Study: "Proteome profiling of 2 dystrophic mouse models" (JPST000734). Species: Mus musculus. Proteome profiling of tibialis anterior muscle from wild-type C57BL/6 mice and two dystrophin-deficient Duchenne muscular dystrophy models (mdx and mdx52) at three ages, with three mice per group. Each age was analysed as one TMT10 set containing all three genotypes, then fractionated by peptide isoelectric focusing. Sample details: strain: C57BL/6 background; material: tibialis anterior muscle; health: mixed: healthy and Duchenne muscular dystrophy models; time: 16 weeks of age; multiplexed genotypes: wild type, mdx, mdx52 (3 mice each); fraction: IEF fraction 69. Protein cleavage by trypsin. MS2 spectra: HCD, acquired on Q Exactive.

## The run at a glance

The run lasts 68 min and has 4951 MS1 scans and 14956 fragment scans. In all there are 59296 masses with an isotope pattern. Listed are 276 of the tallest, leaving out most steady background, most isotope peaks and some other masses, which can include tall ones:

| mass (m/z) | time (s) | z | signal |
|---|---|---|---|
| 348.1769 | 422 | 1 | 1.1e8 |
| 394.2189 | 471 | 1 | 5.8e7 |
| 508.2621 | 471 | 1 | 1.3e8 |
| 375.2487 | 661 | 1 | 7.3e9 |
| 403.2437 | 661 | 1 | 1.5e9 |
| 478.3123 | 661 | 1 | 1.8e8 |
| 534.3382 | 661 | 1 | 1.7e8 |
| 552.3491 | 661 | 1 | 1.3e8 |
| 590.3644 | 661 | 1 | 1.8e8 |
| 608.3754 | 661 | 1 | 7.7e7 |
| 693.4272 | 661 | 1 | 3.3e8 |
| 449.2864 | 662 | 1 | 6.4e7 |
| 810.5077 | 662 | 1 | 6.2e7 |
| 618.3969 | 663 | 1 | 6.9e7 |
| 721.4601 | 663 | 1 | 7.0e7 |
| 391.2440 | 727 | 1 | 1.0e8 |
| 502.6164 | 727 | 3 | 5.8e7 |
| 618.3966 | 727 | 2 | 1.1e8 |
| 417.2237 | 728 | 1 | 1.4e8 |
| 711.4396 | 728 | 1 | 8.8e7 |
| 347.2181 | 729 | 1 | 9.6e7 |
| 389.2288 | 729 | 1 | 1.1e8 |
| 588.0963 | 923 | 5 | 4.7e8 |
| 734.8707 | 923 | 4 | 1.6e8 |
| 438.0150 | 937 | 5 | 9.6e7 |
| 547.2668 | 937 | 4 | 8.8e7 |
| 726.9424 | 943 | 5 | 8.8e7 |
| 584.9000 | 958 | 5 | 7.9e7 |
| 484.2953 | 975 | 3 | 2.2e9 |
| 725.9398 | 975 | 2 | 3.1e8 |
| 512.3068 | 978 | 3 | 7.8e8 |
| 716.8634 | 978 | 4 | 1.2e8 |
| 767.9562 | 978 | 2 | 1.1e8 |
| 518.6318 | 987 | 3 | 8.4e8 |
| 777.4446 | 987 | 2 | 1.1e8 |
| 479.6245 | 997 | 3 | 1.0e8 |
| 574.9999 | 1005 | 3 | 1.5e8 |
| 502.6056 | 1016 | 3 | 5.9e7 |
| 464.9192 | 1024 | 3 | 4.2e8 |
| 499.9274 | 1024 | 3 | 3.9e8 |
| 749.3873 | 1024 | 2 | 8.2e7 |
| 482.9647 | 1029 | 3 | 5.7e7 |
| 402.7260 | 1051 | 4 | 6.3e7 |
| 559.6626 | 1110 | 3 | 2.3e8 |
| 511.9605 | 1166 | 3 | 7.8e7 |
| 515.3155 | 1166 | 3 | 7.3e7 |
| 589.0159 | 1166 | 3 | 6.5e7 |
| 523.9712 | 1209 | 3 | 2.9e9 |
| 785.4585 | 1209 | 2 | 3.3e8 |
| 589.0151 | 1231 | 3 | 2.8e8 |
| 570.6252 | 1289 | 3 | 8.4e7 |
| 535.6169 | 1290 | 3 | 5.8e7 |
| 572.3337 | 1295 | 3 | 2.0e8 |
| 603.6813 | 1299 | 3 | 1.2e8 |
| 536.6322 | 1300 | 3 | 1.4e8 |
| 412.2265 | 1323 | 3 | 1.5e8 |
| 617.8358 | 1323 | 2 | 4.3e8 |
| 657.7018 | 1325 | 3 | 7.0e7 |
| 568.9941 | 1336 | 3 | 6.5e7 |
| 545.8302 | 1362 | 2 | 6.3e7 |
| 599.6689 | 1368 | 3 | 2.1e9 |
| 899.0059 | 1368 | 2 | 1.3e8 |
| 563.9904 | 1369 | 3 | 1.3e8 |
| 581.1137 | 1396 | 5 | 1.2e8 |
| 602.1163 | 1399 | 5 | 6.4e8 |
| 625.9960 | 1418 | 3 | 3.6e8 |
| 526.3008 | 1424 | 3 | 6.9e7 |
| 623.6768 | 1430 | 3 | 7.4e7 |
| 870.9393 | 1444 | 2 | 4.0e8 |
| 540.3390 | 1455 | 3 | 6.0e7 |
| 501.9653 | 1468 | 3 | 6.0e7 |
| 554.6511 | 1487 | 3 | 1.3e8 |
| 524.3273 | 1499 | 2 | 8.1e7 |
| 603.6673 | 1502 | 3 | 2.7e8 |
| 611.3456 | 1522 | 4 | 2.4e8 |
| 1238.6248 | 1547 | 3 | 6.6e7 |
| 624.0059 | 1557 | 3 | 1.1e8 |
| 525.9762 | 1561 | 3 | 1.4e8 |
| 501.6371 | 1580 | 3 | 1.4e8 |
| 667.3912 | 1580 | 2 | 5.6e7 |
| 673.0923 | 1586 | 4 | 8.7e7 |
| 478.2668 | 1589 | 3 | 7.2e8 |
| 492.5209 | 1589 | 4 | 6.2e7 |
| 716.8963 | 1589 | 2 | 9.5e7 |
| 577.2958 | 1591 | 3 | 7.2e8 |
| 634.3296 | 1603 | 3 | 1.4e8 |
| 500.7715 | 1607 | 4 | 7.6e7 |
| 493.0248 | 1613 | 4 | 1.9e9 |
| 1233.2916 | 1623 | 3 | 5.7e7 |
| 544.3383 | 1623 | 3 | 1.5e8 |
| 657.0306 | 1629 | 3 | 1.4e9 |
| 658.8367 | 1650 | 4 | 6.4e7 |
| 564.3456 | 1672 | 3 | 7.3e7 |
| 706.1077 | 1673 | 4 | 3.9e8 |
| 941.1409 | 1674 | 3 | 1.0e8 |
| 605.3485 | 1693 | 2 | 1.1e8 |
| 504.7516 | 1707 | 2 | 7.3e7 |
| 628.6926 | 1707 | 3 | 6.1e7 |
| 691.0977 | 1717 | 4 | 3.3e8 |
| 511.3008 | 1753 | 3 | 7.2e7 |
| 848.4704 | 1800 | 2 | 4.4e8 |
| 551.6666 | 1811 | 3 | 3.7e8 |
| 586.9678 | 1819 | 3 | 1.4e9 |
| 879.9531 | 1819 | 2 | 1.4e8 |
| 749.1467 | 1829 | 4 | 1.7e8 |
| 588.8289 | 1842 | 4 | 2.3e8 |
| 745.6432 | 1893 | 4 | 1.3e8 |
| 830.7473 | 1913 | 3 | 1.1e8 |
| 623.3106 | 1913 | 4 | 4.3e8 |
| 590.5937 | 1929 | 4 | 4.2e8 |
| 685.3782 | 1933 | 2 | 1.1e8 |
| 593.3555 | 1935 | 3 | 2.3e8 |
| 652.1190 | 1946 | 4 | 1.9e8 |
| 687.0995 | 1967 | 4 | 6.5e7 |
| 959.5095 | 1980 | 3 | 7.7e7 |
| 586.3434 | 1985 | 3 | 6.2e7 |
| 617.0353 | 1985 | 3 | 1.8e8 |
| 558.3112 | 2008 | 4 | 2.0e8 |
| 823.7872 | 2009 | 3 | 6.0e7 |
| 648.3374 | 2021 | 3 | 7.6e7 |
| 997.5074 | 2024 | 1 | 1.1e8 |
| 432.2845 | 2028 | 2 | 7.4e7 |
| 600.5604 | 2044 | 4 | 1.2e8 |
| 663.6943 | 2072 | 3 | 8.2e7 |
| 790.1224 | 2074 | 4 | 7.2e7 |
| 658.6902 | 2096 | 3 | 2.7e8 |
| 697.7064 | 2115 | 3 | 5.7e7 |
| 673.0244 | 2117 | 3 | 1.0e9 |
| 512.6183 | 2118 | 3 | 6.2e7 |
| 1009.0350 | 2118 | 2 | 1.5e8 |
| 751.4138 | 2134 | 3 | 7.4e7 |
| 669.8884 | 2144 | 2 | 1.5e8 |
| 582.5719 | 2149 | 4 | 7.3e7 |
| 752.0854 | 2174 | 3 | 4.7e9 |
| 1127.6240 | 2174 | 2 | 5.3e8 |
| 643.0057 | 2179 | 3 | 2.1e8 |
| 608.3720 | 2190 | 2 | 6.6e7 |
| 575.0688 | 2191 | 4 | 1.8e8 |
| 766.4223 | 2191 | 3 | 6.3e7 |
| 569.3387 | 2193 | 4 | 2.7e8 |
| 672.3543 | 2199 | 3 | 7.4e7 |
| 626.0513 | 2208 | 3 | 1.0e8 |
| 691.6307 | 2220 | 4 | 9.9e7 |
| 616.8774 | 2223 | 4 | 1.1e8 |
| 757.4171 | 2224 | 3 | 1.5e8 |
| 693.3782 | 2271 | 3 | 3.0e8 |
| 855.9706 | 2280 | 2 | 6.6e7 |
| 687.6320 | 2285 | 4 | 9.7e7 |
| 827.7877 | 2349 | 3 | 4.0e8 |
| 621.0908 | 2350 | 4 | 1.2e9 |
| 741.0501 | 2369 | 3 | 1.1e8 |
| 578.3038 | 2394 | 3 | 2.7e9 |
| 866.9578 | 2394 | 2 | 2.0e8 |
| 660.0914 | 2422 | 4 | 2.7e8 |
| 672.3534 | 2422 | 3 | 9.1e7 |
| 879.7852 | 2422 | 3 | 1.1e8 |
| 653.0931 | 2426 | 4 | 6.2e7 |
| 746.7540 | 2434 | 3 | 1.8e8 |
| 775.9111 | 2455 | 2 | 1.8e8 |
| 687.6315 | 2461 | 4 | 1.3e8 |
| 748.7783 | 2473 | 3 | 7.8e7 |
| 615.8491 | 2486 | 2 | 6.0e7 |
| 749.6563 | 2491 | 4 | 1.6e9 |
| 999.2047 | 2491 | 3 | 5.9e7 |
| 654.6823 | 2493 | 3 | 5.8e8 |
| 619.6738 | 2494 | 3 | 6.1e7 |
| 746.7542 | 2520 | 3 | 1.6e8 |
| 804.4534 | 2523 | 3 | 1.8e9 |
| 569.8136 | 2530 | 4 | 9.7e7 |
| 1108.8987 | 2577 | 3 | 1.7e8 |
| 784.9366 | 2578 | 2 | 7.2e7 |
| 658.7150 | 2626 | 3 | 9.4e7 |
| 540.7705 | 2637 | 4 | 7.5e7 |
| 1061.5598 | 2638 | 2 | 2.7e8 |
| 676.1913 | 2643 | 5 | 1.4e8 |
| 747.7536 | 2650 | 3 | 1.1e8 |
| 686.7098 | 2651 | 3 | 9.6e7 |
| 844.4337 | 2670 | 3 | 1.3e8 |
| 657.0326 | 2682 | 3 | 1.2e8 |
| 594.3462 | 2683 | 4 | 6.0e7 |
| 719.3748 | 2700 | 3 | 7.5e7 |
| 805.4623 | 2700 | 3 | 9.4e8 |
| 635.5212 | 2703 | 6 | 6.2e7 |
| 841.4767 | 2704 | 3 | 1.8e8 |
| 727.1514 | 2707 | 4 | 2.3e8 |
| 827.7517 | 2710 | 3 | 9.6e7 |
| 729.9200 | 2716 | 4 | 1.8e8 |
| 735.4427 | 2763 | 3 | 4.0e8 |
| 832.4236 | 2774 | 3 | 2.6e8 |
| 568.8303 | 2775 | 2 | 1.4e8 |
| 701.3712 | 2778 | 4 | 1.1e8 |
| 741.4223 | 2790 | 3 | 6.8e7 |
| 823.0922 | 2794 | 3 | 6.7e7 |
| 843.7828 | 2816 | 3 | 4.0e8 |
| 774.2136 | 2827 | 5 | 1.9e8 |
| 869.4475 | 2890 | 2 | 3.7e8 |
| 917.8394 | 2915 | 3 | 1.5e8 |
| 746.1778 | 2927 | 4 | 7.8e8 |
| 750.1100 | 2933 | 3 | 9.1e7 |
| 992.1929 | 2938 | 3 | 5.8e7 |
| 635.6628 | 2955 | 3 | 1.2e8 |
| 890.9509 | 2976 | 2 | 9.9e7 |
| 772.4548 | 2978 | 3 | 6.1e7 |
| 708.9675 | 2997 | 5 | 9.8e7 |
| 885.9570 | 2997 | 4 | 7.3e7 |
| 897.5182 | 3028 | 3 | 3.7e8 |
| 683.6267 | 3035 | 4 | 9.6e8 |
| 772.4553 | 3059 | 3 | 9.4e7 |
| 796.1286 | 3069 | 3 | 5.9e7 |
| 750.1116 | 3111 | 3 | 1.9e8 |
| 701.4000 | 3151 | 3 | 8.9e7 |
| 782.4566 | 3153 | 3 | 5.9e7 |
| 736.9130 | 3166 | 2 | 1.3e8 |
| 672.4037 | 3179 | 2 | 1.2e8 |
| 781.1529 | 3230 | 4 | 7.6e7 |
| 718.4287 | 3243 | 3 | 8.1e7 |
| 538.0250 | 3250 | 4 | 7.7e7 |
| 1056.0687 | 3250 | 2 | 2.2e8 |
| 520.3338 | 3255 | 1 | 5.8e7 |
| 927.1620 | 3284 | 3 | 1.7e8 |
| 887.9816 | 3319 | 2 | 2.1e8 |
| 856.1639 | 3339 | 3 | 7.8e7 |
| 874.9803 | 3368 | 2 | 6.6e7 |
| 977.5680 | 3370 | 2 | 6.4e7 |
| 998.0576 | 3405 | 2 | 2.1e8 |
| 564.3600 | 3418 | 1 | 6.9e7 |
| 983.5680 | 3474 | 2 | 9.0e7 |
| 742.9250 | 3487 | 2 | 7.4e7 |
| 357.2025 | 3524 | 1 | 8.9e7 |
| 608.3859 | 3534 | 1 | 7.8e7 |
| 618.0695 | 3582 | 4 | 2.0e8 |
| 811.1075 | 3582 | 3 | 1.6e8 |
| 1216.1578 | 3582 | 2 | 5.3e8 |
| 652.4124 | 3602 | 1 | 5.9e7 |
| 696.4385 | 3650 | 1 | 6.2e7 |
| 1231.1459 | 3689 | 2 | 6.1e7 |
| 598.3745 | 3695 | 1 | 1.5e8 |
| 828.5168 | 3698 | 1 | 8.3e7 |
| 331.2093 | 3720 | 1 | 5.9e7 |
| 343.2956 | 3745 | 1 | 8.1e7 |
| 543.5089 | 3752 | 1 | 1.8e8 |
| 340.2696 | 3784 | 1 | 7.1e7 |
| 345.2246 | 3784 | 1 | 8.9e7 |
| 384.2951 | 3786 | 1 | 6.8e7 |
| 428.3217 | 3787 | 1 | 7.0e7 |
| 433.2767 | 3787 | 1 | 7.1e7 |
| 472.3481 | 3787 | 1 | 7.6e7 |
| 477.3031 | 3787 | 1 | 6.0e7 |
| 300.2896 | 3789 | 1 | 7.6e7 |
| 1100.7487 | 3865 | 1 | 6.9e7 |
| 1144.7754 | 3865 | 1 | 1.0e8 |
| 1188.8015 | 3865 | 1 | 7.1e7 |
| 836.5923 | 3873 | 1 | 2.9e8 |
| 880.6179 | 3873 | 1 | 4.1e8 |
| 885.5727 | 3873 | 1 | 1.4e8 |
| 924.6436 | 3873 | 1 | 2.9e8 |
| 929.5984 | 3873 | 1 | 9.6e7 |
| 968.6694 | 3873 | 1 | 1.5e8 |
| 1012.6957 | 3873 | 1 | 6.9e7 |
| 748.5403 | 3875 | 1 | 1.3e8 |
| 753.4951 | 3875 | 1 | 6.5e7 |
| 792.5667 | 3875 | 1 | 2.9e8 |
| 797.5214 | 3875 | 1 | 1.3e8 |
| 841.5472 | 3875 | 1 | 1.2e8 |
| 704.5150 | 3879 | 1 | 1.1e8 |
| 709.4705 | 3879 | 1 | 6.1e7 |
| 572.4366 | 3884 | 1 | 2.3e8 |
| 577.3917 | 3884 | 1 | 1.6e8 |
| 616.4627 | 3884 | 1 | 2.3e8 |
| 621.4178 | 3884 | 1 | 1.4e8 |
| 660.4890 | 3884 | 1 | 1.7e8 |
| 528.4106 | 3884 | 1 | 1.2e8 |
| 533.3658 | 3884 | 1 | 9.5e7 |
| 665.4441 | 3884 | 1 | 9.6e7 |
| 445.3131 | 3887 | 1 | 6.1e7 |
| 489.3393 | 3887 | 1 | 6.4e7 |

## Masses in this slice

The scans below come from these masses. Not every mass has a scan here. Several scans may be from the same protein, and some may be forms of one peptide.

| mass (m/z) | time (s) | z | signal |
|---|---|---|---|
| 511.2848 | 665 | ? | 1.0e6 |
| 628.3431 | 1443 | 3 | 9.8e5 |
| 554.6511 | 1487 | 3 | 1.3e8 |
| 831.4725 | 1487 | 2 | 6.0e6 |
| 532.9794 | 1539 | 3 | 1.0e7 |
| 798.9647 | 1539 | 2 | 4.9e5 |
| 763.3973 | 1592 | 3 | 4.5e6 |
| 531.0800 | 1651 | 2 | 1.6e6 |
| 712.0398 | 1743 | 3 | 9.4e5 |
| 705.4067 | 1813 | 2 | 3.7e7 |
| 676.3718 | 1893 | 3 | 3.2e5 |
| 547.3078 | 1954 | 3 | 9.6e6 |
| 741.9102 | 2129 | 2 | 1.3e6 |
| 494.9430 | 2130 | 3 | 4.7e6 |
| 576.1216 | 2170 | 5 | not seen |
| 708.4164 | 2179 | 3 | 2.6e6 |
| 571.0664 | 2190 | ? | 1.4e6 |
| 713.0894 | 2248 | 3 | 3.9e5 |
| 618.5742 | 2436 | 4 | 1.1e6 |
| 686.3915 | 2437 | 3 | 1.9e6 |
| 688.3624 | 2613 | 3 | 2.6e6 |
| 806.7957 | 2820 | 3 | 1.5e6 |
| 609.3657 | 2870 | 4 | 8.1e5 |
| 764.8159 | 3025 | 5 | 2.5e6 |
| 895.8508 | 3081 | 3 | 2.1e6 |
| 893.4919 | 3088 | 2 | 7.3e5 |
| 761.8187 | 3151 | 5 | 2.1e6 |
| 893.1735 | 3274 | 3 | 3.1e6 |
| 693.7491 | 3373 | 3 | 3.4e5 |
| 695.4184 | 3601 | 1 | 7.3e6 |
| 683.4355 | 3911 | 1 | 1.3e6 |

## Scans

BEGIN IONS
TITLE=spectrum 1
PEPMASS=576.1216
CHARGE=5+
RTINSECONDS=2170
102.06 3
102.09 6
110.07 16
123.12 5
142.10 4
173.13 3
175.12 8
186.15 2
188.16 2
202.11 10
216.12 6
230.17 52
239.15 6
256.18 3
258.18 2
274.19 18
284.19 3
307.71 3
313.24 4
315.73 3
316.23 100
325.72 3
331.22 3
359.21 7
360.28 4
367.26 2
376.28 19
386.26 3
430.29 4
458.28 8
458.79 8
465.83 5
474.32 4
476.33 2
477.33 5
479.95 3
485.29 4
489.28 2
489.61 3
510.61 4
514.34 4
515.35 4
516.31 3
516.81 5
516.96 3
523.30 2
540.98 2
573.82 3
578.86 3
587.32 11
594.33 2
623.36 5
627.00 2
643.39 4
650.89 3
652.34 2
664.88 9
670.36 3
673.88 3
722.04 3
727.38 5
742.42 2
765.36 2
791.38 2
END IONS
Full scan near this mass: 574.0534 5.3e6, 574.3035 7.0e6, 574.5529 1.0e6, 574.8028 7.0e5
Fragment matches: y1 (376.28); y3²⁺ (316.23); y5²⁺ (430.29); y6²⁺ (458.79); y7²⁺ (516.31); y8²⁺ (573.82); y9²⁺ (623.36); y10²⁺ (673.88); b1 (359.21); b2 (458.28); b3 (587.32); b5 (791.38); b9³⁺ (510.61); y2-NH3 (515.35); y2-NH3²⁺ (258.18); y3-NH3²⁺ (307.71); b4-CH4SO (670.36); b5-CH4SO (727.38); a1 (331.22); internal VR (256.18); imm E (102.06); imm H (110.07); whole tag (230.17); y7²⁺ M+1 (516.81)
Proposed peptide: [TMT6plex]-EVEM[Oxidation]GPFK[TMT6plex]HTVDDGLDVRK[TMT6plex] isolated at M+1
How sure: 0.98
Source protein: Cullin-associated NEDD8-dissociated protein 2 (Cand2, Q6ZQ73)

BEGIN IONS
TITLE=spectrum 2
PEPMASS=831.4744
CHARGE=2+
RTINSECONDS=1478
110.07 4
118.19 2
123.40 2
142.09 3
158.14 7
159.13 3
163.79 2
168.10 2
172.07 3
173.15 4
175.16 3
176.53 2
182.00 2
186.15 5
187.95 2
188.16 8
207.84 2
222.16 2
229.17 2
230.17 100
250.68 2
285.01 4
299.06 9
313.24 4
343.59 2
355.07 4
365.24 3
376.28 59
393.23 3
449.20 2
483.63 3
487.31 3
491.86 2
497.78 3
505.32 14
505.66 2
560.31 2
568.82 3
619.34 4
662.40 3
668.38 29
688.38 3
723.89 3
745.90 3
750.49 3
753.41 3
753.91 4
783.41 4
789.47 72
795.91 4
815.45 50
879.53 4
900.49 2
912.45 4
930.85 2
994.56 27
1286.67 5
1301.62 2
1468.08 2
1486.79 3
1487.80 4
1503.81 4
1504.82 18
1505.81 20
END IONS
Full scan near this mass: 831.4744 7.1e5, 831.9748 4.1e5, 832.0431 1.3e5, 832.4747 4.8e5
Fragment matches: y1 (376.28); y2 (505.32); y3 (668.38); y4 (783.41); y5 (912.45); b1 (393.23); b2 (750.49); b3 (879.53); b4 (994.56); b4²⁺ (497.78); b6 (1286.67); y2-H2O (487.31); a1 (365.24); whole tag (230.17)
Proposed peptide: [TMT6plex]-YK[TMT6plex]EDYEK[TMT6plex]
How sure: 0.99
Source protein: Nebulin (Neb, A0A571BF58)

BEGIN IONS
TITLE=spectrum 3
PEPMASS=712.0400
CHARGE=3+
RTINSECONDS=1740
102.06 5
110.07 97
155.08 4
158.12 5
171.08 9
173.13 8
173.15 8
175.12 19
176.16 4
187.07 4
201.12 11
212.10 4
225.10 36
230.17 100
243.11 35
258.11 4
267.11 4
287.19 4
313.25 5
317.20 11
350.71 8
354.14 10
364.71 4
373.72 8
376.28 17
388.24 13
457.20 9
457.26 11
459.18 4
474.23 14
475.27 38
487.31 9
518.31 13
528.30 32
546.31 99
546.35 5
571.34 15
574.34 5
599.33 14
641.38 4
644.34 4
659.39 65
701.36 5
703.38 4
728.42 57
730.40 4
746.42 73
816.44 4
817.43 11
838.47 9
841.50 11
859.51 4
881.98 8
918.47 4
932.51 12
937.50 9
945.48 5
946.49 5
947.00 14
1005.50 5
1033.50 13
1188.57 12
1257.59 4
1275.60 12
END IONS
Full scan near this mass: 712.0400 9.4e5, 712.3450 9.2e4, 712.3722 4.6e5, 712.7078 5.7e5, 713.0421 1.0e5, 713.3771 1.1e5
Fragment matches: y2 (243.11); y4 (459.18); y5 (816.44); y6 (945.48); y9 (1188.57); y10 (1275.60); b1 (317.20); b2 (388.24); b3 (475.27); b4 (546.31); b5 (659.39); b6 (746.42); b7 (859.51); b13²⁺ (838.47); b14²⁺ (881.98); y2-H2O (225.10); y3-H2O (354.14); y10-H2O (1257.59); b3-H2O (457.26); b4-H2O (528.30); b5-H2O (641.38); b6-H2O (728.42); b7-H2O (841.50); b15-H2O²⁺ (937.50); a4 (518.31); internal LS-CO (173.13); internal GE (187.07); internal LS (201.12); internal EH (267.11); internal EK[TMT6plex] (487.31); internal EK[TMT6plex]S (574.34); internal EEK[TMT6plex]S (703.38); imm E (102.06); imm H (110.07); whole tag (230.17); y6 M+1 (946.49)
Proposed peptide: [TMT6plex]-SASALSISGGEEK[TMT6plex]SEHS
How sure: 0.99
Source protein: Nebulin (Neb, A0A571BF58)

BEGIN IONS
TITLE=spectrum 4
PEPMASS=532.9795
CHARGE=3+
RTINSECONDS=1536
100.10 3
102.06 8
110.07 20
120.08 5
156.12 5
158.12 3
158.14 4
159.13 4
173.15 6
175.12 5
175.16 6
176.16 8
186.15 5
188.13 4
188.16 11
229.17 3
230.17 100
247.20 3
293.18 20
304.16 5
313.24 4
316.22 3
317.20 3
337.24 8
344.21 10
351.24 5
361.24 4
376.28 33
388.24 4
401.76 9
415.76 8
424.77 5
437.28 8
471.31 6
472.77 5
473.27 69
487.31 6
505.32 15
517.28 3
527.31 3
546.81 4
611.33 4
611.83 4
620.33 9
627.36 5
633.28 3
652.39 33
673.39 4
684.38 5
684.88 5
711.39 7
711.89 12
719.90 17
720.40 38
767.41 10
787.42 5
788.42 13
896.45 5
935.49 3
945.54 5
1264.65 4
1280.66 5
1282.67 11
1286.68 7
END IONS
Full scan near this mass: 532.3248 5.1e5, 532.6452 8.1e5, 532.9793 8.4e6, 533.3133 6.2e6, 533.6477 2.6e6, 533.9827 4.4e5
Fragment matches: y1 (376.28); y2 (505.32); y3 (652.39); y4 (767.41); y5 (896.45); y6²⁺ (627.36); b1 (344.21); b2²⁺ (351.24); b3²⁺ (415.76); b4 (945.54); b4²⁺ (473.27); b5²⁺ (546.81); b6²⁺ (611.33); y2-H2O (487.31); a1 (316.22); precursor-NH3³⁺ (527.31); imm E (102.06); imm F (120.08); whole tag (230.17); b6²⁺ M+1 (611.83)
Proposed peptide: [TMT6plex]-NK[TMT6plex]EDFEK[TMT6plex]
How sure: 0.99
Source protein: U2 snRNP-associated SURP motif-containing protein (U2surp, Q6NV83)

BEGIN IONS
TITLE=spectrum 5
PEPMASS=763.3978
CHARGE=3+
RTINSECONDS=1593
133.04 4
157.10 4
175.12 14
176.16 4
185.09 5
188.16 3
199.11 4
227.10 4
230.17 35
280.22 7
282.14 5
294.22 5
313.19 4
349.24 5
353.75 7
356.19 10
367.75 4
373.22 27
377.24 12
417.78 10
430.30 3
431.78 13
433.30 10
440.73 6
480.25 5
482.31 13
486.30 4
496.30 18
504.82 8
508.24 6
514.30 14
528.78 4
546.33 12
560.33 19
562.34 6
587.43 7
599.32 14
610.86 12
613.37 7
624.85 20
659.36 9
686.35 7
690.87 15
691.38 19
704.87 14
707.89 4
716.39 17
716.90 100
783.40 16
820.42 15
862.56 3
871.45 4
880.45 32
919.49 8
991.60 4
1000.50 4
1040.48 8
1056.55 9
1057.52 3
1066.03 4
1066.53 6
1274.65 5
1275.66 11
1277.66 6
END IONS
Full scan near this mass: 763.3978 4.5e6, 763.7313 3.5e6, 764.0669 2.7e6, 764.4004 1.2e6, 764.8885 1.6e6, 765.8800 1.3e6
Fragment matches: y1 (175.12); y3 (373.22); y5 (599.32); y6 (686.35); y7 (783.40); y8 (880.45); y8²⁺ (440.73); y9 (1040.48); b1 (587.43); b1²⁺ (294.22); b2²⁺ (367.75); b3 (862.56); b3²⁺ (431.78); b4 (991.60); b4²⁺ (496.30); b5²⁺ (560.33); b6²⁺ (624.85); b7²⁺ (704.87); y3-NH3 (356.19); internal PPS (282.14); internal PPSPE (508.24); imm C(cam) (133.04); whole tag (230.17)
Proposed peptide: [TMT6plex]-K[TMT6plex]FQEQEC[Carbamidomethyl]PPSPEPTR
How sure: 0.99
Source protein: Ras-related protein R-Ras2 (Rras2, P62071)

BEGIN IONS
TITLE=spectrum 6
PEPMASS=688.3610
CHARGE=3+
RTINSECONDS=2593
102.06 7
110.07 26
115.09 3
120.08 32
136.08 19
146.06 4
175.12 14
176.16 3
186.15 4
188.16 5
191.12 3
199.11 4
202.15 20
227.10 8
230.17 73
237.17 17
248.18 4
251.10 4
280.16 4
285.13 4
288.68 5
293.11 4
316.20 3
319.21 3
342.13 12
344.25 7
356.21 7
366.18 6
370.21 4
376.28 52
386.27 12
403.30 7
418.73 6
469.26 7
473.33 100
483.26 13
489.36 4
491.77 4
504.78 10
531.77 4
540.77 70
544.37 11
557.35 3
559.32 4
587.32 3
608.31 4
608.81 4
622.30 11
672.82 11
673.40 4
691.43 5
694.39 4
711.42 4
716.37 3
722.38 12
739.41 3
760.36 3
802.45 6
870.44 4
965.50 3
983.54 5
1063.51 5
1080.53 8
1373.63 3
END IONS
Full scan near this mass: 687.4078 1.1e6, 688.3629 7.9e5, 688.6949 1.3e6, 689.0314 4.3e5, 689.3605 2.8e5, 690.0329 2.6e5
Fragment matches: y1 (376.28); y2 (473.33); y2²⁺ (237.17); y3 (544.37); y4 (691.43); y6 (983.54); b1 (386.27); b2²⁺ (288.68); b3 (739.41); b3²⁺ (370.21); b4²⁺ (418.73); b5 (965.50); b5²⁺ (483.26); b6 (1080.53); b6²⁺ (540.77); b7²⁺ (622.30); b9²⁺ (760.36); b2-NH3 (559.32); b2-NH3²⁺ (280.16); b3-NH3 (722.38); b6-NH3 (1063.51); b6-H2O²⁺ (531.77); a3 (711.42); internal PE-CO (199.11); internal PE (227.10); internal YE (293.11); internal PED (342.13); imm E (102.06); imm F (120.08); imm Y (136.08); whole tag (230.17)
Proposed peptide: [TMT6plex]-RW[Trp->Kynurenin]YPEDYEFAPK[TMT6plex]
How sure: 0.90
Source protein: Oligoribonuclease, mitochondrial (Rexo2, Q9D8S4)

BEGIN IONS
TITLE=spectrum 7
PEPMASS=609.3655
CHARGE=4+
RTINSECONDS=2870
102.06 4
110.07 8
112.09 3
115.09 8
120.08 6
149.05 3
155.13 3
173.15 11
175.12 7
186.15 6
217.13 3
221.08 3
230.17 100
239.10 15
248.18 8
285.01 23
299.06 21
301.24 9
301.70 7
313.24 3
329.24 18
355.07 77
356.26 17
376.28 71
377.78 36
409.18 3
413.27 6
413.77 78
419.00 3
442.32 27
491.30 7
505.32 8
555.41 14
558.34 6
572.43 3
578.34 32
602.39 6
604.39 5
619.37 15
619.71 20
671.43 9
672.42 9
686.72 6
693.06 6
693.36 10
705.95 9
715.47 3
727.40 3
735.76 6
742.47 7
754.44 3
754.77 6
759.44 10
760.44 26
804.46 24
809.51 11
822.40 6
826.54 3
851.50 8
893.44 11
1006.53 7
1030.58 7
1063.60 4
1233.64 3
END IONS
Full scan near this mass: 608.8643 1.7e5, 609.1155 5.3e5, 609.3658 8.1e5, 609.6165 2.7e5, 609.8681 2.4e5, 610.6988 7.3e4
Fragment matches: y1 (376.28); y2 (491.30); y3 (578.34); y4 (693.36); y5 (822.40); y6 (893.44); y7 (1006.53); y10²⁺ (804.46); b1 (329.24); b2 (442.32); b3 (555.41); b4²⁺ (356.26); b5 (826.54); b5²⁺ (413.77); b12³⁺ (619.37); b14³⁺ (686.72); b5-NH3 (809.51); b8-NH3²⁺ (705.95); a1 (301.24); internal PFK[TMT6plex] (602.39); internal K[TMT6plex]LAE (671.43); internal PFK[TMT6plex]L (715.47); imm E (102.06); imm R-NH3 (112.09); imm F (120.08); whole tag (230.17); b12³⁺ M+1 (619.71)
Proposed peptide: [TMT6plex]-VLIRDPFK[TMT6plex]LAEDSDK[TMT6plex] isolated at M+1
How sure: 0.99
Source protein: Arsenite methyltransferase (As3mt, Q91WU5)

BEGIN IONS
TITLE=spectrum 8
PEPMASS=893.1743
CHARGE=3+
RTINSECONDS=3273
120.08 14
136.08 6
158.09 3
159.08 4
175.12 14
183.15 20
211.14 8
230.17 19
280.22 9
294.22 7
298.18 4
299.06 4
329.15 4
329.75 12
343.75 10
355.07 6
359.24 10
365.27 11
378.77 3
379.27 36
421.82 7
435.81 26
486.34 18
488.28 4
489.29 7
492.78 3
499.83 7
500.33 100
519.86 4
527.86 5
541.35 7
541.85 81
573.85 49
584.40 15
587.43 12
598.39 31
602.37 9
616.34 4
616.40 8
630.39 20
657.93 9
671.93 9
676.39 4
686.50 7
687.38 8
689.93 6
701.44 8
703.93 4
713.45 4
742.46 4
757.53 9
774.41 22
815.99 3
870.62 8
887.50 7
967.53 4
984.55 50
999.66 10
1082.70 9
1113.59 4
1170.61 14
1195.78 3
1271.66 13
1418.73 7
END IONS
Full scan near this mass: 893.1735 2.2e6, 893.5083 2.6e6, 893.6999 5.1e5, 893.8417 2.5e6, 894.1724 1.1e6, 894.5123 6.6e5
Fragment matches: y1 (175.12); y3 (359.24); y4 (488.28); y5 (616.34); y6 (687.38); y7 (774.41); y8 (887.50); y9 (984.55); y9²⁺ (492.78); y10 (1113.59); y11 (1170.61); y12 (1271.66); y13 (1418.73); b1 (587.43); b1²⁺ (294.22); b2 (686.50); b2²⁺ (343.75); b3 (757.53); b3²⁺ (379.27); b4 (870.62); b4²⁺ (435.81); b5 (999.66); b5²⁺ (500.33); b6²⁺ (573.85); b7²⁺ (630.39); b8²⁺ (703.93); y1-NH3 (158.09); y9-NH3 (967.53); b6-CH4SO (1082.70); b7-CH4SO (1195.78); internal TG (159.08); internal PI-CO (183.15); internal PI (211.14); internal PIS (298.18); internal AQE (329.15); imm F (120.08); whole tag (230.17)
Proposed peptide: [TMT6plex]-K[TMT6plex]VALEM[Oxidation]LFTGEPISAQEALR
How sure: 0.99
Source protein: Enoyl-CoA hydratase domain-containing protein 3, mitochondrial (Echdc3, Q9D7J9)

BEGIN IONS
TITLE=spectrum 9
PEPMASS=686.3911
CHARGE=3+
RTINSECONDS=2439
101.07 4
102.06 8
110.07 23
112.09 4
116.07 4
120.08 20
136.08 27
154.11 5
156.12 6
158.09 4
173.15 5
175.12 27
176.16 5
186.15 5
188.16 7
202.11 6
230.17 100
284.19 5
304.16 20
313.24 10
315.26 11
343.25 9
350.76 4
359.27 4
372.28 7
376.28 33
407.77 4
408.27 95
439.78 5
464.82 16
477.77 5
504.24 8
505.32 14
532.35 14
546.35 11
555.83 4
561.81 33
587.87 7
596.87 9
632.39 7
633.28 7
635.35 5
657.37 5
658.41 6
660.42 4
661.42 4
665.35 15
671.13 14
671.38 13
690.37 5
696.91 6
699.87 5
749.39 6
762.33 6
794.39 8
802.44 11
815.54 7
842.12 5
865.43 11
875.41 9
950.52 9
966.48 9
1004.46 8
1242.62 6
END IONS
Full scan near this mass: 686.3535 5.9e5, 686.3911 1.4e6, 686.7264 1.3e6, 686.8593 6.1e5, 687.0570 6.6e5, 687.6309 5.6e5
Fragment matches: y1 (376.28); y2 (505.32); y3 (665.35); y4 (794.39); y5 (865.43); y6 (966.48); y8 (1242.62); b1 (343.25); b2²⁺ (350.76); b3 (815.54); b3²⁺ (408.27); b4²⁺ (464.82); b5²⁺ (546.35); b6²⁺ (596.87); b7²⁺ (632.39); b8²⁺ (696.91); b6-H2O²⁺ (587.87); a1 (315.26); imm E (102.06); imm Y (136.08); whole tag (230.17)
Proposed peptide: [TMT6plex]-LK[TMT6plex]DLYTAEC[Carbamidomethyl]EK[TMT6plex]
How sure: 0.99
Source protein: Microtubule-associated tumor suppressor 1 homolog (Mtus1, Q5HZI1)

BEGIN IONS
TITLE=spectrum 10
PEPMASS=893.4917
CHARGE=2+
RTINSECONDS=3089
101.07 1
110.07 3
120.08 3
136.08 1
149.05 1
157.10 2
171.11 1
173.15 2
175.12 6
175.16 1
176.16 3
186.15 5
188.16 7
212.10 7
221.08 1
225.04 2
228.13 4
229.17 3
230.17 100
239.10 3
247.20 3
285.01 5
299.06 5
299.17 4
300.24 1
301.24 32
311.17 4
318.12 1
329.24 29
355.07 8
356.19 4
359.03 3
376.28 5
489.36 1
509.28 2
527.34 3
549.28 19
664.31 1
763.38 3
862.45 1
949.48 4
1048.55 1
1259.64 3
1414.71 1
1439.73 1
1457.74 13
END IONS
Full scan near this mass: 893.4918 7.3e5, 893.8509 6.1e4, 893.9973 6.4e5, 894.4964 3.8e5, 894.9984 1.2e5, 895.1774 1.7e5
Fragment matches: y1 (175.12); y4 (549.28); y5 (664.31); y6 (763.38); y7 (862.45); y8 (949.48); y9 (1048.55); y11 (1259.64); y13 (1457.74); b1 (329.24); b3 (527.34); y2-NH3 (318.12); y13-H2O (1439.73); a1 (301.24); internal PNV (311.17); internal PTPNV (509.28); whole tag (230.17)
Proposed peptide: [TMT6plex]-VPTPNVSVVDLTC[Carbamidomethyl]R
How sure: 0.99
Source protein: Glyceraldehyde-3-phosphate dehydrogenase (Gapdh, P16858) (or a close relative)

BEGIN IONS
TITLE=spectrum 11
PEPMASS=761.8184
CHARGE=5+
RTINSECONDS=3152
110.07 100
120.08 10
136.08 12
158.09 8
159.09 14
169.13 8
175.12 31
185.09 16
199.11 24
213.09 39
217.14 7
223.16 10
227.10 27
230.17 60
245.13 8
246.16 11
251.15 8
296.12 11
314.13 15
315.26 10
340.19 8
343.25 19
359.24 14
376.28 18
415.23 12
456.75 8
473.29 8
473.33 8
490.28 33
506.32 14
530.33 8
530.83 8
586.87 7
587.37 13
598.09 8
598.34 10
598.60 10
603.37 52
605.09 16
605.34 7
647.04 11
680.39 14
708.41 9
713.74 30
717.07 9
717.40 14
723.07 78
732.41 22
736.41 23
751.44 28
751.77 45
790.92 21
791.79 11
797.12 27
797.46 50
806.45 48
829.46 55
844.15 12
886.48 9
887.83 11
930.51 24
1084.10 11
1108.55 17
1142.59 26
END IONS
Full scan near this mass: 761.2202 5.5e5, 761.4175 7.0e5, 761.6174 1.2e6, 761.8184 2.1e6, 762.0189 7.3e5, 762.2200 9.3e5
Fragment matches: y1 (175.12); y2 (246.16); y3 (359.24); y4 (490.28); y5 (603.37); y6 (732.41); y7 (829.46); y7²⁺ (415.23); y8 (930.51); y10 (1142.59); b1 (343.25); b2 (506.32); b4 (736.41); b7 (1108.55); b9²⁺ (790.92); b11³⁺ (680.39); b12²⁺ (1084.10); b12³⁺ (723.07); b14³⁺ (806.45); b15³⁺ (844.15); b16³⁺ (887.83); y1-NH3 (158.09); y8-H2O²⁺ (456.75); a1 (315.26); internal PD-CO (185.09); internal TP (199.11); internal PD (213.09); internal IM-CO (217.14); internal IH-CO (223.16); internal PE (227.10); internal IM (245.13); internal IH (251.15); internal PDT-H2O (296.12); internal PDT (314.13); internal PEI (340.19); internal DK[TMT6plex] (473.29); internal K[TMT6plex]TQ (587.37); imm H (110.07); imm Y (136.08); imm W (159.09); whole tag (230.17)
Proposed peptide: [TMT6plex]-LYTEAWDK[TMT6plex]DK[TMT6plex]TQIHIMPDTPEIMLAR isolated at M+2
How sure: 0.99
Source protein: Nebulin (Neb, A0A571BF58)

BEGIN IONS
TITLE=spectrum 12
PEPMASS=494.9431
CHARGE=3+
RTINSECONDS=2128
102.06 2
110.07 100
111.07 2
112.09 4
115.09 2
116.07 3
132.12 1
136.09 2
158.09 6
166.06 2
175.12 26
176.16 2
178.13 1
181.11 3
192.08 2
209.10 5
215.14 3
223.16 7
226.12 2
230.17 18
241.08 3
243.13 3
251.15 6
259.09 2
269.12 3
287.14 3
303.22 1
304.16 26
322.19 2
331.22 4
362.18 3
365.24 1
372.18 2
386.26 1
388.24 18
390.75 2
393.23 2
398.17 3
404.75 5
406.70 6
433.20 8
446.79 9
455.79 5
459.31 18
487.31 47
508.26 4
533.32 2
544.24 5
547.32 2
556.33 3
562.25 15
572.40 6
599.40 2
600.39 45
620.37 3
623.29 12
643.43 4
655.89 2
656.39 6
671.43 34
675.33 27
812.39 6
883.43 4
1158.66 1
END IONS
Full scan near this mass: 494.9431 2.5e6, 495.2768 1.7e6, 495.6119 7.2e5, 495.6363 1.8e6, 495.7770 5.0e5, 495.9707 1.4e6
Fragment matches: y1 (175.12); y2 (304.16); y3 (433.20); y4 (562.25); y5 (675.33); y6 (812.39); y6²⁺ (406.70); y7 (883.43); b1 (331.22); b2 (388.24); b3 (487.31); b4 (600.39); b5 (671.43); b6²⁺ (404.75); y1-NH3 (158.09); y2-NH3 (287.14); y4-H2O (544.24); a1 (303.22); a3 (459.31); a4 (572.40); a5 (643.43); internal AH-CO (181.11); internal AH (209.10); internal LE-CO (215.14); internal HL-CO (223.16); internal EE-H2O (241.08); internal LE (243.13); internal HL (251.15); internal EE (259.09); internal LAH (322.19); internal LEE (372.18); imm E (102.06); imm H (110.07); imm R-NH3 (112.09); whole tag (230.17)
Proposed peptide: [TMT6plex]-TGVLAHLEEER
How sure: 0.99
Source protein: Myosin-11 (Myh11, O08638)

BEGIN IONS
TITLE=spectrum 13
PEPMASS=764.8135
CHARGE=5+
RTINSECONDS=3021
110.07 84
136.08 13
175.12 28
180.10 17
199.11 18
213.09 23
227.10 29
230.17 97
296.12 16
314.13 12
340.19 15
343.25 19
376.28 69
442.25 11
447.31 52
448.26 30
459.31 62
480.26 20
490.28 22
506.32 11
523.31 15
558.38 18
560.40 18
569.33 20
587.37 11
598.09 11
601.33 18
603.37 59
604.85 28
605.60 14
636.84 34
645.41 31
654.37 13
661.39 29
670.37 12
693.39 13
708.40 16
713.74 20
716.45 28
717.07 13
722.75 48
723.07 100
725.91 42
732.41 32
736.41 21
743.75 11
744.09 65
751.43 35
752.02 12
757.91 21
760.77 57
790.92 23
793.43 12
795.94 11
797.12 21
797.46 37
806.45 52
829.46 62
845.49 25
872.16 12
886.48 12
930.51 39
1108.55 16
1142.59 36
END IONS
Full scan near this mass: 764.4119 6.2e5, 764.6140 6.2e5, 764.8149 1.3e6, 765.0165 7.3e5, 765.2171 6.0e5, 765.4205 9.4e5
Fragment matches: y1 (175.12); y4 (490.28); y5 (603.37); y6 (732.41); y7 (829.46); y8 (930.51); y10 (1142.59); b1 (343.25); b2 (506.32); b4 (736.41); b7 (1108.55); b9²⁺ (790.92); b12³⁺ (723.07); b13³⁺ (760.77); b14³⁺ (806.45); internal PDT-H2O (296.12); internal PDT (314.13); internal PEI (340.19); internal K[TMT6plex]TQ (587.37); imm H (110.07); imm Y (136.08); whole tag (230.17)
Proposed peptide: [TMT6plex]-LYTEAWDK[TMT6plex]DK[TMT6plex]TQIHIM[Oxidation]PDTPEIMLAR isolated at M+1
How sure: 0.50
Close rivals: [TMT6plex]-LYTEAWDK[TMT6plex]DK[TMT6plex]TQ[Deamidated]IHIM[Oxidation]PDTPEIMLAR, probability 0.35
Either deamidation, or the instrument picked a heavier isotope.
Source protein: Nebulin (Neb, A0A571BF58)

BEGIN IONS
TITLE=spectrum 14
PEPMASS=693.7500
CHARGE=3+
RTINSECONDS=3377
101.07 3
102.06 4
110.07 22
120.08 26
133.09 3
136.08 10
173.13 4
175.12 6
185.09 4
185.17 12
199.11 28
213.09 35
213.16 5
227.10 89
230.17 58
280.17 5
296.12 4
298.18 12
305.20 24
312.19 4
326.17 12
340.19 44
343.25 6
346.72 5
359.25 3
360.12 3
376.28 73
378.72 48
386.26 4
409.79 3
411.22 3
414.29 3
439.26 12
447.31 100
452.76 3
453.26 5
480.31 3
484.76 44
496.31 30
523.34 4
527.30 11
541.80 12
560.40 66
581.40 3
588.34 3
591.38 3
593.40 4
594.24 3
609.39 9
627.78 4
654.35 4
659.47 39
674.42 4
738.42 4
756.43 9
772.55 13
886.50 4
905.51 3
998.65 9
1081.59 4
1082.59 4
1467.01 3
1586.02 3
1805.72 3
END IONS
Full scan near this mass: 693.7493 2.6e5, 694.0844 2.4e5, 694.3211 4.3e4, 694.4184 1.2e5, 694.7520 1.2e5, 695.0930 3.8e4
Fragment matches: y1 (376.28); y2 (447.31); y3 (560.40); y4 (659.47); y5 (772.55); y7 (998.65); b1 (343.25); b2 (496.31); b3 (609.39); b3²⁺ (305.20); b4 (756.43); b4²⁺ (378.72); b6²⁺ (484.76); b7 (1081.59); b9²⁺ (654.35); y1-NH3 (359.25); b3-H2O (591.38); b4-H2O (738.42); a3 (581.40); internal PD-CO (185.09); internal IV-CO (185.17); internal PE-CO (199.11); internal PD (213.09); internal IV (213.16); internal PE (227.10); internal PDI (326.17); internal IPE (340.19); internal M[Oxidation]PD (360.12); internal PEIV (439.26); imm E (102.06); imm H (110.07); whole tag (230.17); b7 M+1 (1082.59)
Proposed peptide: [TMT6plex]-IH[Oxidation]IM[Oxidation]PDIPEIVLAK[TMT6plex]
How sure: 0.75
Source protein: Nebulin (Neb, A0A571BF58), if the peptide is right

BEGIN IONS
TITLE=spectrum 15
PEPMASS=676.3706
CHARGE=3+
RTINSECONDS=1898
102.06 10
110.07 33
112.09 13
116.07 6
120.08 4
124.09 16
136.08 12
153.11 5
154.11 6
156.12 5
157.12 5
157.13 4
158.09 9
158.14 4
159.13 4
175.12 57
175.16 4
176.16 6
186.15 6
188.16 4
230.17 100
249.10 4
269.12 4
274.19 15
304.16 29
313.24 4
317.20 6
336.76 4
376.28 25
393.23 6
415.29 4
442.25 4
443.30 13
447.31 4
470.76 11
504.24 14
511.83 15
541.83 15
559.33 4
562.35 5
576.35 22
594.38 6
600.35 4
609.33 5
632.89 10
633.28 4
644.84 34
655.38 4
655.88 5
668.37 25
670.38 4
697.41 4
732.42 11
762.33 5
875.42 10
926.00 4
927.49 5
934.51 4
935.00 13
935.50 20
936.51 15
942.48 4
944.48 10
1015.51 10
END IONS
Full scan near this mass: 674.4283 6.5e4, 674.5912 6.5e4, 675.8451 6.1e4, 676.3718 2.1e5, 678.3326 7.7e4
Fragment matches: none made
Proposed peptide: no peptide assigned

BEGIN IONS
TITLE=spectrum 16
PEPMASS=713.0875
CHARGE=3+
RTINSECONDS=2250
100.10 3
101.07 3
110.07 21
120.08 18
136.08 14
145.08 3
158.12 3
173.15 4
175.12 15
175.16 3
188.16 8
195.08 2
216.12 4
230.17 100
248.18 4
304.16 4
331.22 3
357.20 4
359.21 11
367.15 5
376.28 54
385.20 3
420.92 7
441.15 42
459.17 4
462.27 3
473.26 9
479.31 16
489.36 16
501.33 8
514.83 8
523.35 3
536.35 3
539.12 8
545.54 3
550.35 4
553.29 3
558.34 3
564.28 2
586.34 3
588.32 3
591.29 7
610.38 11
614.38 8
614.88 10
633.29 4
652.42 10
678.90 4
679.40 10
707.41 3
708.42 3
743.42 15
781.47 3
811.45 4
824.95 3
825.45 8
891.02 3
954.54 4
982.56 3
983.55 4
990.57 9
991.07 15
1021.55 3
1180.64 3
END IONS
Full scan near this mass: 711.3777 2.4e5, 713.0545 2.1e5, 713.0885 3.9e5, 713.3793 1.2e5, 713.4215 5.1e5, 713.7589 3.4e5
Fragment matches: none made
Proposed peptide: unknown

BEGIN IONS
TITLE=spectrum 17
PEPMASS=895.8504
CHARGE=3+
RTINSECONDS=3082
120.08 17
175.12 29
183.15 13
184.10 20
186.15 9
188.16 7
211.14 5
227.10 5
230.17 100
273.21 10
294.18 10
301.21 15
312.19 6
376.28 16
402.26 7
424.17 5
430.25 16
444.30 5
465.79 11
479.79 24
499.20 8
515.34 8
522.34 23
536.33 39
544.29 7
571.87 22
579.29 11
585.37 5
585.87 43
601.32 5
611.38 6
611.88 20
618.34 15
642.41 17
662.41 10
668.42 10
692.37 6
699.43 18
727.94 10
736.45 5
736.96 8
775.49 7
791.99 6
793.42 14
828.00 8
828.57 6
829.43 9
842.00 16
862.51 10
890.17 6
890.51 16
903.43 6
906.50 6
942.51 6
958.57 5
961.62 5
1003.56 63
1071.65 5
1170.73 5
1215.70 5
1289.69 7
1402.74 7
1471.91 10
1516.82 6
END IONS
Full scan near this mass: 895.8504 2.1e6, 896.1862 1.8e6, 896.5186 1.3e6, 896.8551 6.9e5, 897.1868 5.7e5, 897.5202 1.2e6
Fragment matches: y1 (175.12); y4 (579.29); y5 (692.37); y6 (793.42); y7 (906.50); y8 (1003.56); y11 (1402.74); b1 (301.21); b2 (430.25); b3 (544.29); b4 (601.32); b5 (958.57); b5²⁺ (479.79); b6 (1071.65); b6²⁺ (536.33); b7 (1170.73); b7²⁺ (585.87); b8²⁺ (642.41); b9²⁺ (699.43); b10²⁺ (727.94); b11²⁺ (842.00); a1 (273.21); a2 (402.26); precursor-NH3³⁺ (890.17); internal PI-CO (183.15); internal PI (211.14); internal PIT-H2O (294.18); internal PIT (312.19); imm F (120.08); whole tag (230.17); precursor-NH3³⁺ M+1 (890.51)
Proposed peptide: [TMT6plex]-AENGK[TMT6plex]LVINGK[Succinyl]PITIFQER
How sure: 0.90
Source protein: Glyceraldehyde-3-phosphate dehydrogenase (Gapdh, P16858)

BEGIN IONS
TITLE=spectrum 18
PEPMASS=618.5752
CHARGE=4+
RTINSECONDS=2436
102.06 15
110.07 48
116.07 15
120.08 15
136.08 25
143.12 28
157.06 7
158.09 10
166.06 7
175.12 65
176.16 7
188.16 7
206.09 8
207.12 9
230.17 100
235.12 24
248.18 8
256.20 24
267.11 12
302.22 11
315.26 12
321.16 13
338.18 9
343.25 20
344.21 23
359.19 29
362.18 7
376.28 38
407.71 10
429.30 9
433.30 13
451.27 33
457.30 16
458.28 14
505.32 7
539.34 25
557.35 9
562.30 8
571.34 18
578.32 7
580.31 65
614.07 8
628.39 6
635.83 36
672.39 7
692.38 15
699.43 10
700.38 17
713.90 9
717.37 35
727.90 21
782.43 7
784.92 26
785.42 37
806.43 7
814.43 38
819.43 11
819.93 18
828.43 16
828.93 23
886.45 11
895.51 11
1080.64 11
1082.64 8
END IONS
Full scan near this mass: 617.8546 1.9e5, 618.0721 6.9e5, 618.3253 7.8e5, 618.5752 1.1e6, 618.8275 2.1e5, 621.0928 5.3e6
Fragment matches: y1 (175.12); y2 (338.18); y3 (451.27); y4 (580.31); y5 (717.37); y5²⁺ (359.19); y6 (814.43); y6²⁺ (407.71); b1 (344.21); b2 (457.30); b3 (571.34); b4 (700.38); b6 (886.45); b8²⁺ (578.32); b9²⁺ (635.83); b10²⁺ (692.38); b11²⁺ (727.90); b12²⁺ (784.92); b13²⁺ (828.43); y1-NH3 (158.09); y2-NH3 (321.16); y4-H2O (562.30); b13-H2O²⁺ (819.43); b13-NH3²⁺ (819.93); a2 (429.30); a4 (672.39); internal PH-CO (207.12); internal PH (235.12); internal HE (267.11); imm E (102.06); imm H (110.07); imm Y (136.08); whole tag (230.17); b12²⁺ M+1 (785.42); b13²⁺ M+1 (828.93)
Proposed peptide: [TMT6plex]-NLNEQ[Deamidated]GLRDIANSPHELYR isolated at M+2
How sure: 0.90
Source protein: Collagen alpha-2(VI) chain (Col6a2, Q02788)

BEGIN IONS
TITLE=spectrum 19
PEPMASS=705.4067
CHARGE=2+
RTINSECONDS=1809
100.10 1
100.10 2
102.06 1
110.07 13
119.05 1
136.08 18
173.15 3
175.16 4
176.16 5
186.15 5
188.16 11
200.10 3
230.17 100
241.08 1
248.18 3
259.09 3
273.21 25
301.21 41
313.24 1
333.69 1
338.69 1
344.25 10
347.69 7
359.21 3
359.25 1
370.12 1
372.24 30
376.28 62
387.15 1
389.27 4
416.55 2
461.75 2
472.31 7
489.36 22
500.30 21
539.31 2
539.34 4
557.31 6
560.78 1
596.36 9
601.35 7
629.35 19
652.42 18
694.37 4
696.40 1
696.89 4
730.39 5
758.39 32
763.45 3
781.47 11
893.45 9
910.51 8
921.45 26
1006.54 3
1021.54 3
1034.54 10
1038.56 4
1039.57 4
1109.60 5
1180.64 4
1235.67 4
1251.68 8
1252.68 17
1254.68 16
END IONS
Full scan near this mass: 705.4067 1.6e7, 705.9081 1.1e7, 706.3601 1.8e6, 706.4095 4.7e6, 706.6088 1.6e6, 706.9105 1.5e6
Fragment matches: y1 (376.28); y2 (489.36); y3 (652.42); y4 (781.47); y5 (910.51); y6 (1038.56); y7 (1109.60); b1 (301.21); b2 (372.24); b3 (500.30); b4 (629.35); b5 (758.39); b6 (921.45); b7 (1034.54); y1-NH3 (359.25); y4-H2O (763.45); y6-NH3 (1021.54); a1 (273.21); a2 (344.25); a3 (472.31); a4 (601.35); a5 (730.39); a6 (893.45); a7 (1006.54); precursor-H2O²⁺ (696.40); precursor-NH3²⁺ (696.89); internal AQ (200.10); internal EE-H2O (241.08); internal EE (259.09); internal QEE (387.15); imm E (102.06); imm Y (136.08); whole tag (230.17); y6 M+1 (1039.57)
Proposed peptide: [TMT6plex]-AAQEEYIK[TMT6plex]
How sure: 0.99
Source protein: Fructose-bisphosphate aldolase A (Aldoa, P05064)

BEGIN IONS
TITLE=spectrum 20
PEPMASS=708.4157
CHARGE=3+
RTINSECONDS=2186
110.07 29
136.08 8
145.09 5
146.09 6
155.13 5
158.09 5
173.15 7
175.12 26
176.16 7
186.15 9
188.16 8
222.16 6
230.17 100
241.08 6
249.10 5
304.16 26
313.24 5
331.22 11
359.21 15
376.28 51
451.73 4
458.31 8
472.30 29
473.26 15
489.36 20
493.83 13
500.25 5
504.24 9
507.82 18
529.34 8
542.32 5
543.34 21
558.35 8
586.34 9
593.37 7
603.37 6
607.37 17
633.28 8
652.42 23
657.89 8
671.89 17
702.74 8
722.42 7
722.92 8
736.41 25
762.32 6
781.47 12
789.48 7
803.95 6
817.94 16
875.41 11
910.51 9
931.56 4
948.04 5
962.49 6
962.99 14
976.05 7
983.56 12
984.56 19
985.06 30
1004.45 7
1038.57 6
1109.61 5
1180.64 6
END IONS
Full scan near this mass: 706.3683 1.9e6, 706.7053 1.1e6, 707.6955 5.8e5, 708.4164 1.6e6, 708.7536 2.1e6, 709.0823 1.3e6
Against scan 19, the neutral mass is about 713.43 Da heavier. Recurring here: scan 19's y1, y2, y3, y4, y5, y6 and y7.
Fragment matches: y1 (376.28); y2 (489.36); y3 (652.42); y4 (781.47); y5 (910.51); y6 (1038.57); y7 (1109.61); y8 (1180.64); b1 (359.21); b2 (473.26); b3 (586.34); b4²⁺ (472.30); b5²⁺ (507.82); b6²⁺ (543.34); b7²⁺ (607.37); b8²⁺ (671.89); b9²⁺ (736.41); b10²⁺ (817.94); a1 (331.22); a3 (558.35); precursor-NH3³⁺ (702.74); imm Y (136.08); whole tag (230.17)
Proposed peptide: [TMT6plex]-ENLK[TMT6plex]AAQEEYIK[TMT6plex]
How sure: 0.99
Source protein: Fructose-bisphosphate aldolase A (Aldoa, P05064)

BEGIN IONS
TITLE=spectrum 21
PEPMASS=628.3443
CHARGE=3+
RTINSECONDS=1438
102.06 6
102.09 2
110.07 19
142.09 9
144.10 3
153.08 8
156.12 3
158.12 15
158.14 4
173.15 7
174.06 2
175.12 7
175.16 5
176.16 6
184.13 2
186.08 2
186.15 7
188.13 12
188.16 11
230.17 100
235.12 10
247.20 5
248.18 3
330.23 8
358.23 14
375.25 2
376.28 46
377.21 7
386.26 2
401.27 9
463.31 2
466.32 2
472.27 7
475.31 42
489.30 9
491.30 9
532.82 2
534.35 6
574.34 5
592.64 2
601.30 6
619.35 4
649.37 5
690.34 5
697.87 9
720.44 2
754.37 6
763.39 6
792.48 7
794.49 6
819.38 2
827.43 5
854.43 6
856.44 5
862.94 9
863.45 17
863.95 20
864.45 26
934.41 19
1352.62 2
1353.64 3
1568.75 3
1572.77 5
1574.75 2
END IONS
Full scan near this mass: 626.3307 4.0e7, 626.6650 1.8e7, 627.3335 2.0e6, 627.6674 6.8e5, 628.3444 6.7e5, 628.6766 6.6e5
Fragment matches: y1 (376.28); y2 (491.30); y4²⁺ (475.31); y5²⁺ (532.82); y8²⁺ (763.39); b1 (358.23); b2 (472.27); b3 (690.34); b4 (819.38); b5 (934.41); b8²⁺ (754.37); y7-NH3²⁺ (697.87); a1 (330.23); internal DTK[TMT6plex] (574.34); imm E (102.06); whole tag (230.17)
Proposed peptide: [TMT6plex]-QNW[Dioxidation]EDTK[TMT6plex]DK[TMT6plex]
How sure: 0.90
Source protein: Nebulin (Neb, A0A571BF58)

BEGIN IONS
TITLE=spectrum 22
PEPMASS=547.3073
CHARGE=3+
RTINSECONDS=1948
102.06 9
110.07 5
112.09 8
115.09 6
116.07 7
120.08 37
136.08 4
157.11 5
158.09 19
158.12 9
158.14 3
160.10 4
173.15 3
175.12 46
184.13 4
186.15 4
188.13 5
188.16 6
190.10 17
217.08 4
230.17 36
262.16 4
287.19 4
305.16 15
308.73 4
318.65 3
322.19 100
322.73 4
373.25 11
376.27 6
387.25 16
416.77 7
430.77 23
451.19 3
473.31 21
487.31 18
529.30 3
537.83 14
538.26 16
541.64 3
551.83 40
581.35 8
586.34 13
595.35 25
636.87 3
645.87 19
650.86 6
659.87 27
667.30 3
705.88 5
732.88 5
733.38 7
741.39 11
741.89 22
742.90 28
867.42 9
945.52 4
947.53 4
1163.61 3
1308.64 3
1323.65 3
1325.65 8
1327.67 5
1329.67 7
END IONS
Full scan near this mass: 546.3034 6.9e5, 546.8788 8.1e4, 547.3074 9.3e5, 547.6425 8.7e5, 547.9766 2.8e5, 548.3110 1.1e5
Fragment matches: y1 (175.12); y2 (322.19); y4 (538.26); y5 (667.30); y7 (867.42); b1 (287.19); b2²⁺ (322.73); b3²⁺ (387.25); b4²⁺ (430.77); b5²⁺ (487.31); b6²⁺ (551.83); b7²⁺ (595.35); b8²⁺ (659.87); y1-H2O (157.11); y1-NH3 (158.09); y2-NH3 (305.16); b7-H2O²⁺ (586.34); b8-H2O²⁺ (650.86); internal ES (217.08); imm E (102.06); imm R-NH3 (112.09); imm F (120.08); whole tag (230.17)
Proposed peptide: [TMT6plex]-GK[TMT6plex]ESLESEFR
How sure: 0.99
Source protein: Exocyst complex component 7 (Exoc7, O35250)

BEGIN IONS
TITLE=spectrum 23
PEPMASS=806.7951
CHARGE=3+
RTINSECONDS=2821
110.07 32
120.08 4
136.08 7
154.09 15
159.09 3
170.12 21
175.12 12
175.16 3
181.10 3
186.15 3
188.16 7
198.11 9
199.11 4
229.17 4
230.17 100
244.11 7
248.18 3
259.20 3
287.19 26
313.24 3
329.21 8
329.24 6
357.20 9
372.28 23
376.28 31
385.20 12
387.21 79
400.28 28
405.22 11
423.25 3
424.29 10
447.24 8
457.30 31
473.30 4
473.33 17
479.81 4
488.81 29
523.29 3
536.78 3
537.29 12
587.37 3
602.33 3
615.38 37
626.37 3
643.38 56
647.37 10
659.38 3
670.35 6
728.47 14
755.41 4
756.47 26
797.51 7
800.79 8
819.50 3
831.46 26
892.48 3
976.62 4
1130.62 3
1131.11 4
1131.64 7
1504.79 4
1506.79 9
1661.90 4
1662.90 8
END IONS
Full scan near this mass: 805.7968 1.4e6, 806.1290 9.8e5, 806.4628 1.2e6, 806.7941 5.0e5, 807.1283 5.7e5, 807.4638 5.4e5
Fragment matches: y1 (376.28); y3²⁺ (424.29); y4 (976.62); y4²⁺ (488.81); y11²⁺ (831.46); b1 (287.19); b2 (400.28); b3 (457.30); b4 (643.38); b5 (756.47); y2-NH3 (473.30); y4-H2O²⁺ (479.81); y6-NH3²⁺ (602.33); a1 (259.20); a2 (372.28); a4 (615.38); a5 (728.47); precursor-NH3³⁺ (800.79); imm W (159.09); whole tag (230.17)
Proposed peptide: [TMT6plex]-GIGWIPSGSLEDEK[TMT6plex]NK[TMT6plex] isolated at M+1
How sure: 0.99
Source protein: Nebulin (Neb, A0A571BF58)

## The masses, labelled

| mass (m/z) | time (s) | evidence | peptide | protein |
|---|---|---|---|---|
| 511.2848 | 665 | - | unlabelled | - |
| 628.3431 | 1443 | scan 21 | [TMT6plex]-QNW[Dioxidation]EDTK[TMT6plex]DK[TMT6plex] | Neb |
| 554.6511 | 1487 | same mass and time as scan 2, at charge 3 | [TMT6plex]-YK[TMT6plex]EDYEK[TMT6plex] | Neb |
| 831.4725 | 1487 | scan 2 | [TMT6plex]-YK[TMT6plex]EDYEK[TMT6plex] | Neb |
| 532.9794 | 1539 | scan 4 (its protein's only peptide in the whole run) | [TMT6plex]-NK[TMT6plex]EDFEK[TMT6plex] | U2surp (rests on one peptide) |
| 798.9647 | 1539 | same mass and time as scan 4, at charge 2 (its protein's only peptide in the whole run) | [TMT6plex]-NK[TMT6plex]EDFEK[TMT6plex] | U2surp (rests on one peptide) |
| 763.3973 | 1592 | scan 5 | [TMT6plex]-K[TMT6plex]FQEQEC[Carbamidomethyl]PPSPEPTR | Rras2 |
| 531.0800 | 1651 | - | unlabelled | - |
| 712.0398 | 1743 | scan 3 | [TMT6plex]-SASALSISGGEEK[TMT6plex]SEHS | Neb |
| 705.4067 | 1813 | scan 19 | [TMT6plex]-AAQEEYIK[TMT6plex] | Aldoa |
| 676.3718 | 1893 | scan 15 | unlabelled | - |
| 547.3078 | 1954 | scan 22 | [TMT6plex]-GK[TMT6plex]ESLESEFR | Exoc7 |
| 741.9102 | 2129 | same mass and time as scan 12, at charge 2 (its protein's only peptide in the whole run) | [TMT6plex]-TGVLAHLEEER | Myh11 (rests on one peptide) |
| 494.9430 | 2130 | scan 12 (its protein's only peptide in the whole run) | [TMT6plex]-TGVLAHLEEER | Myh11 (rests on one peptide) |
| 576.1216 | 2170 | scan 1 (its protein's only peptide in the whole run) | [TMT6plex]-EVEM[Oxidation]GPFK[TMT6plex]HTVDDGLDVRK[TMT6plex] isolated at M+1 | Cand2 (rests on one peptide) |
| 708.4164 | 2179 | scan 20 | [TMT6plex]-ENLK[TMT6plex]AAQEEYIK[TMT6plex] | Aldoa |
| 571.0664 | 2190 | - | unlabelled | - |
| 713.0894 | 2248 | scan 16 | unlabelled | - |
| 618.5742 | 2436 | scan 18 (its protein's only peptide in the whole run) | [TMT6plex]-NLNEQ[Deamidated]GLRDIANSPHELYR isolated at M+2 | Col6a2 (rests on one peptide) |
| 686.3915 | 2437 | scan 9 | [TMT6plex]-LK[TMT6plex]DLYTAEC[Carbamidomethyl]EK[TMT6plex] | Mtus1 |
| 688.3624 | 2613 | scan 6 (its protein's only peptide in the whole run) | [TMT6plex]-RW[Trp->Kynurenin]YPEDYEFAPK[TMT6plex] | Rexo2 (rests on one peptide) |
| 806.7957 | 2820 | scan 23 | [TMT6plex]-GIGWIPSGSLEDEK[TMT6plex]NK[TMT6plex] isolated at M+1 | Neb |
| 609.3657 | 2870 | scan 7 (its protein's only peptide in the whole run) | [TMT6plex]-VLIRDPFK[TMT6plex]LAEDSDK[TMT6plex] isolated at M+1 | As3mt (rests on one peptide) |
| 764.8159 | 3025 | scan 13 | [TMT6plex]-LYTEAWDK[TMT6plex]DK[TMT6plex]TQIHIM[Oxidation]PDTPEIMLAR isolated at M+1 (uncertain) | Neb |
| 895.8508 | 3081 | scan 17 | [TMT6plex]-AENGK[TMT6plex]LVINGK[Succinyl]PITIFQER | Gapdh |
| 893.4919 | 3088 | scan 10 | [TMT6plex]-VPTPNVSVVDLTC[Carbamidomethyl]R | Gapdh (or a close relative) |
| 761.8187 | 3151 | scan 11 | [TMT6plex]-LYTEAWDK[TMT6plex]DK[TMT6plex]TQIHIMPDTPEIMLAR isolated at M+2 | Neb |
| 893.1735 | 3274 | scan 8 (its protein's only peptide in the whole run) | [TMT6plex]-K[TMT6plex]VALEM[Oxidation]LFTGEPISAQEALR | Echdc3 (rests on one peptide) |
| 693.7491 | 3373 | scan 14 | [TMT6plex]-IH[Oxidation]IM[Oxidation]PDIPEIVLAK[TMT6plex] (uncertain) | Neb, if the peptide is right |
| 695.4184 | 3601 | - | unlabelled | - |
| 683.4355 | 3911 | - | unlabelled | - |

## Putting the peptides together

- Scans 2, 3, 11, 13, 21 and 23: 5 peptides of Nebulin (Neb, A0A571BF58). These scans cover residues 169-177, 272-278, 2659-2674, 2960-2985 and 7392-7408 of its 7523 residues. Scan 14 may belong here too.
- Scans 10 and 17: 2 peptides of Glyceraldehyde-3-phosphate dehydrogenase (Gapdh, P16858). These scans cover residues 60-78 and 233-246 of its 333 residues. 1 of the peptides could also come from a close relative.
- Scans 19 and 20: 2 peptides of Fructose-bisphosphate aldolase A (Aldoa, P05064). These scans cover residues 319-330 of its 364 residues.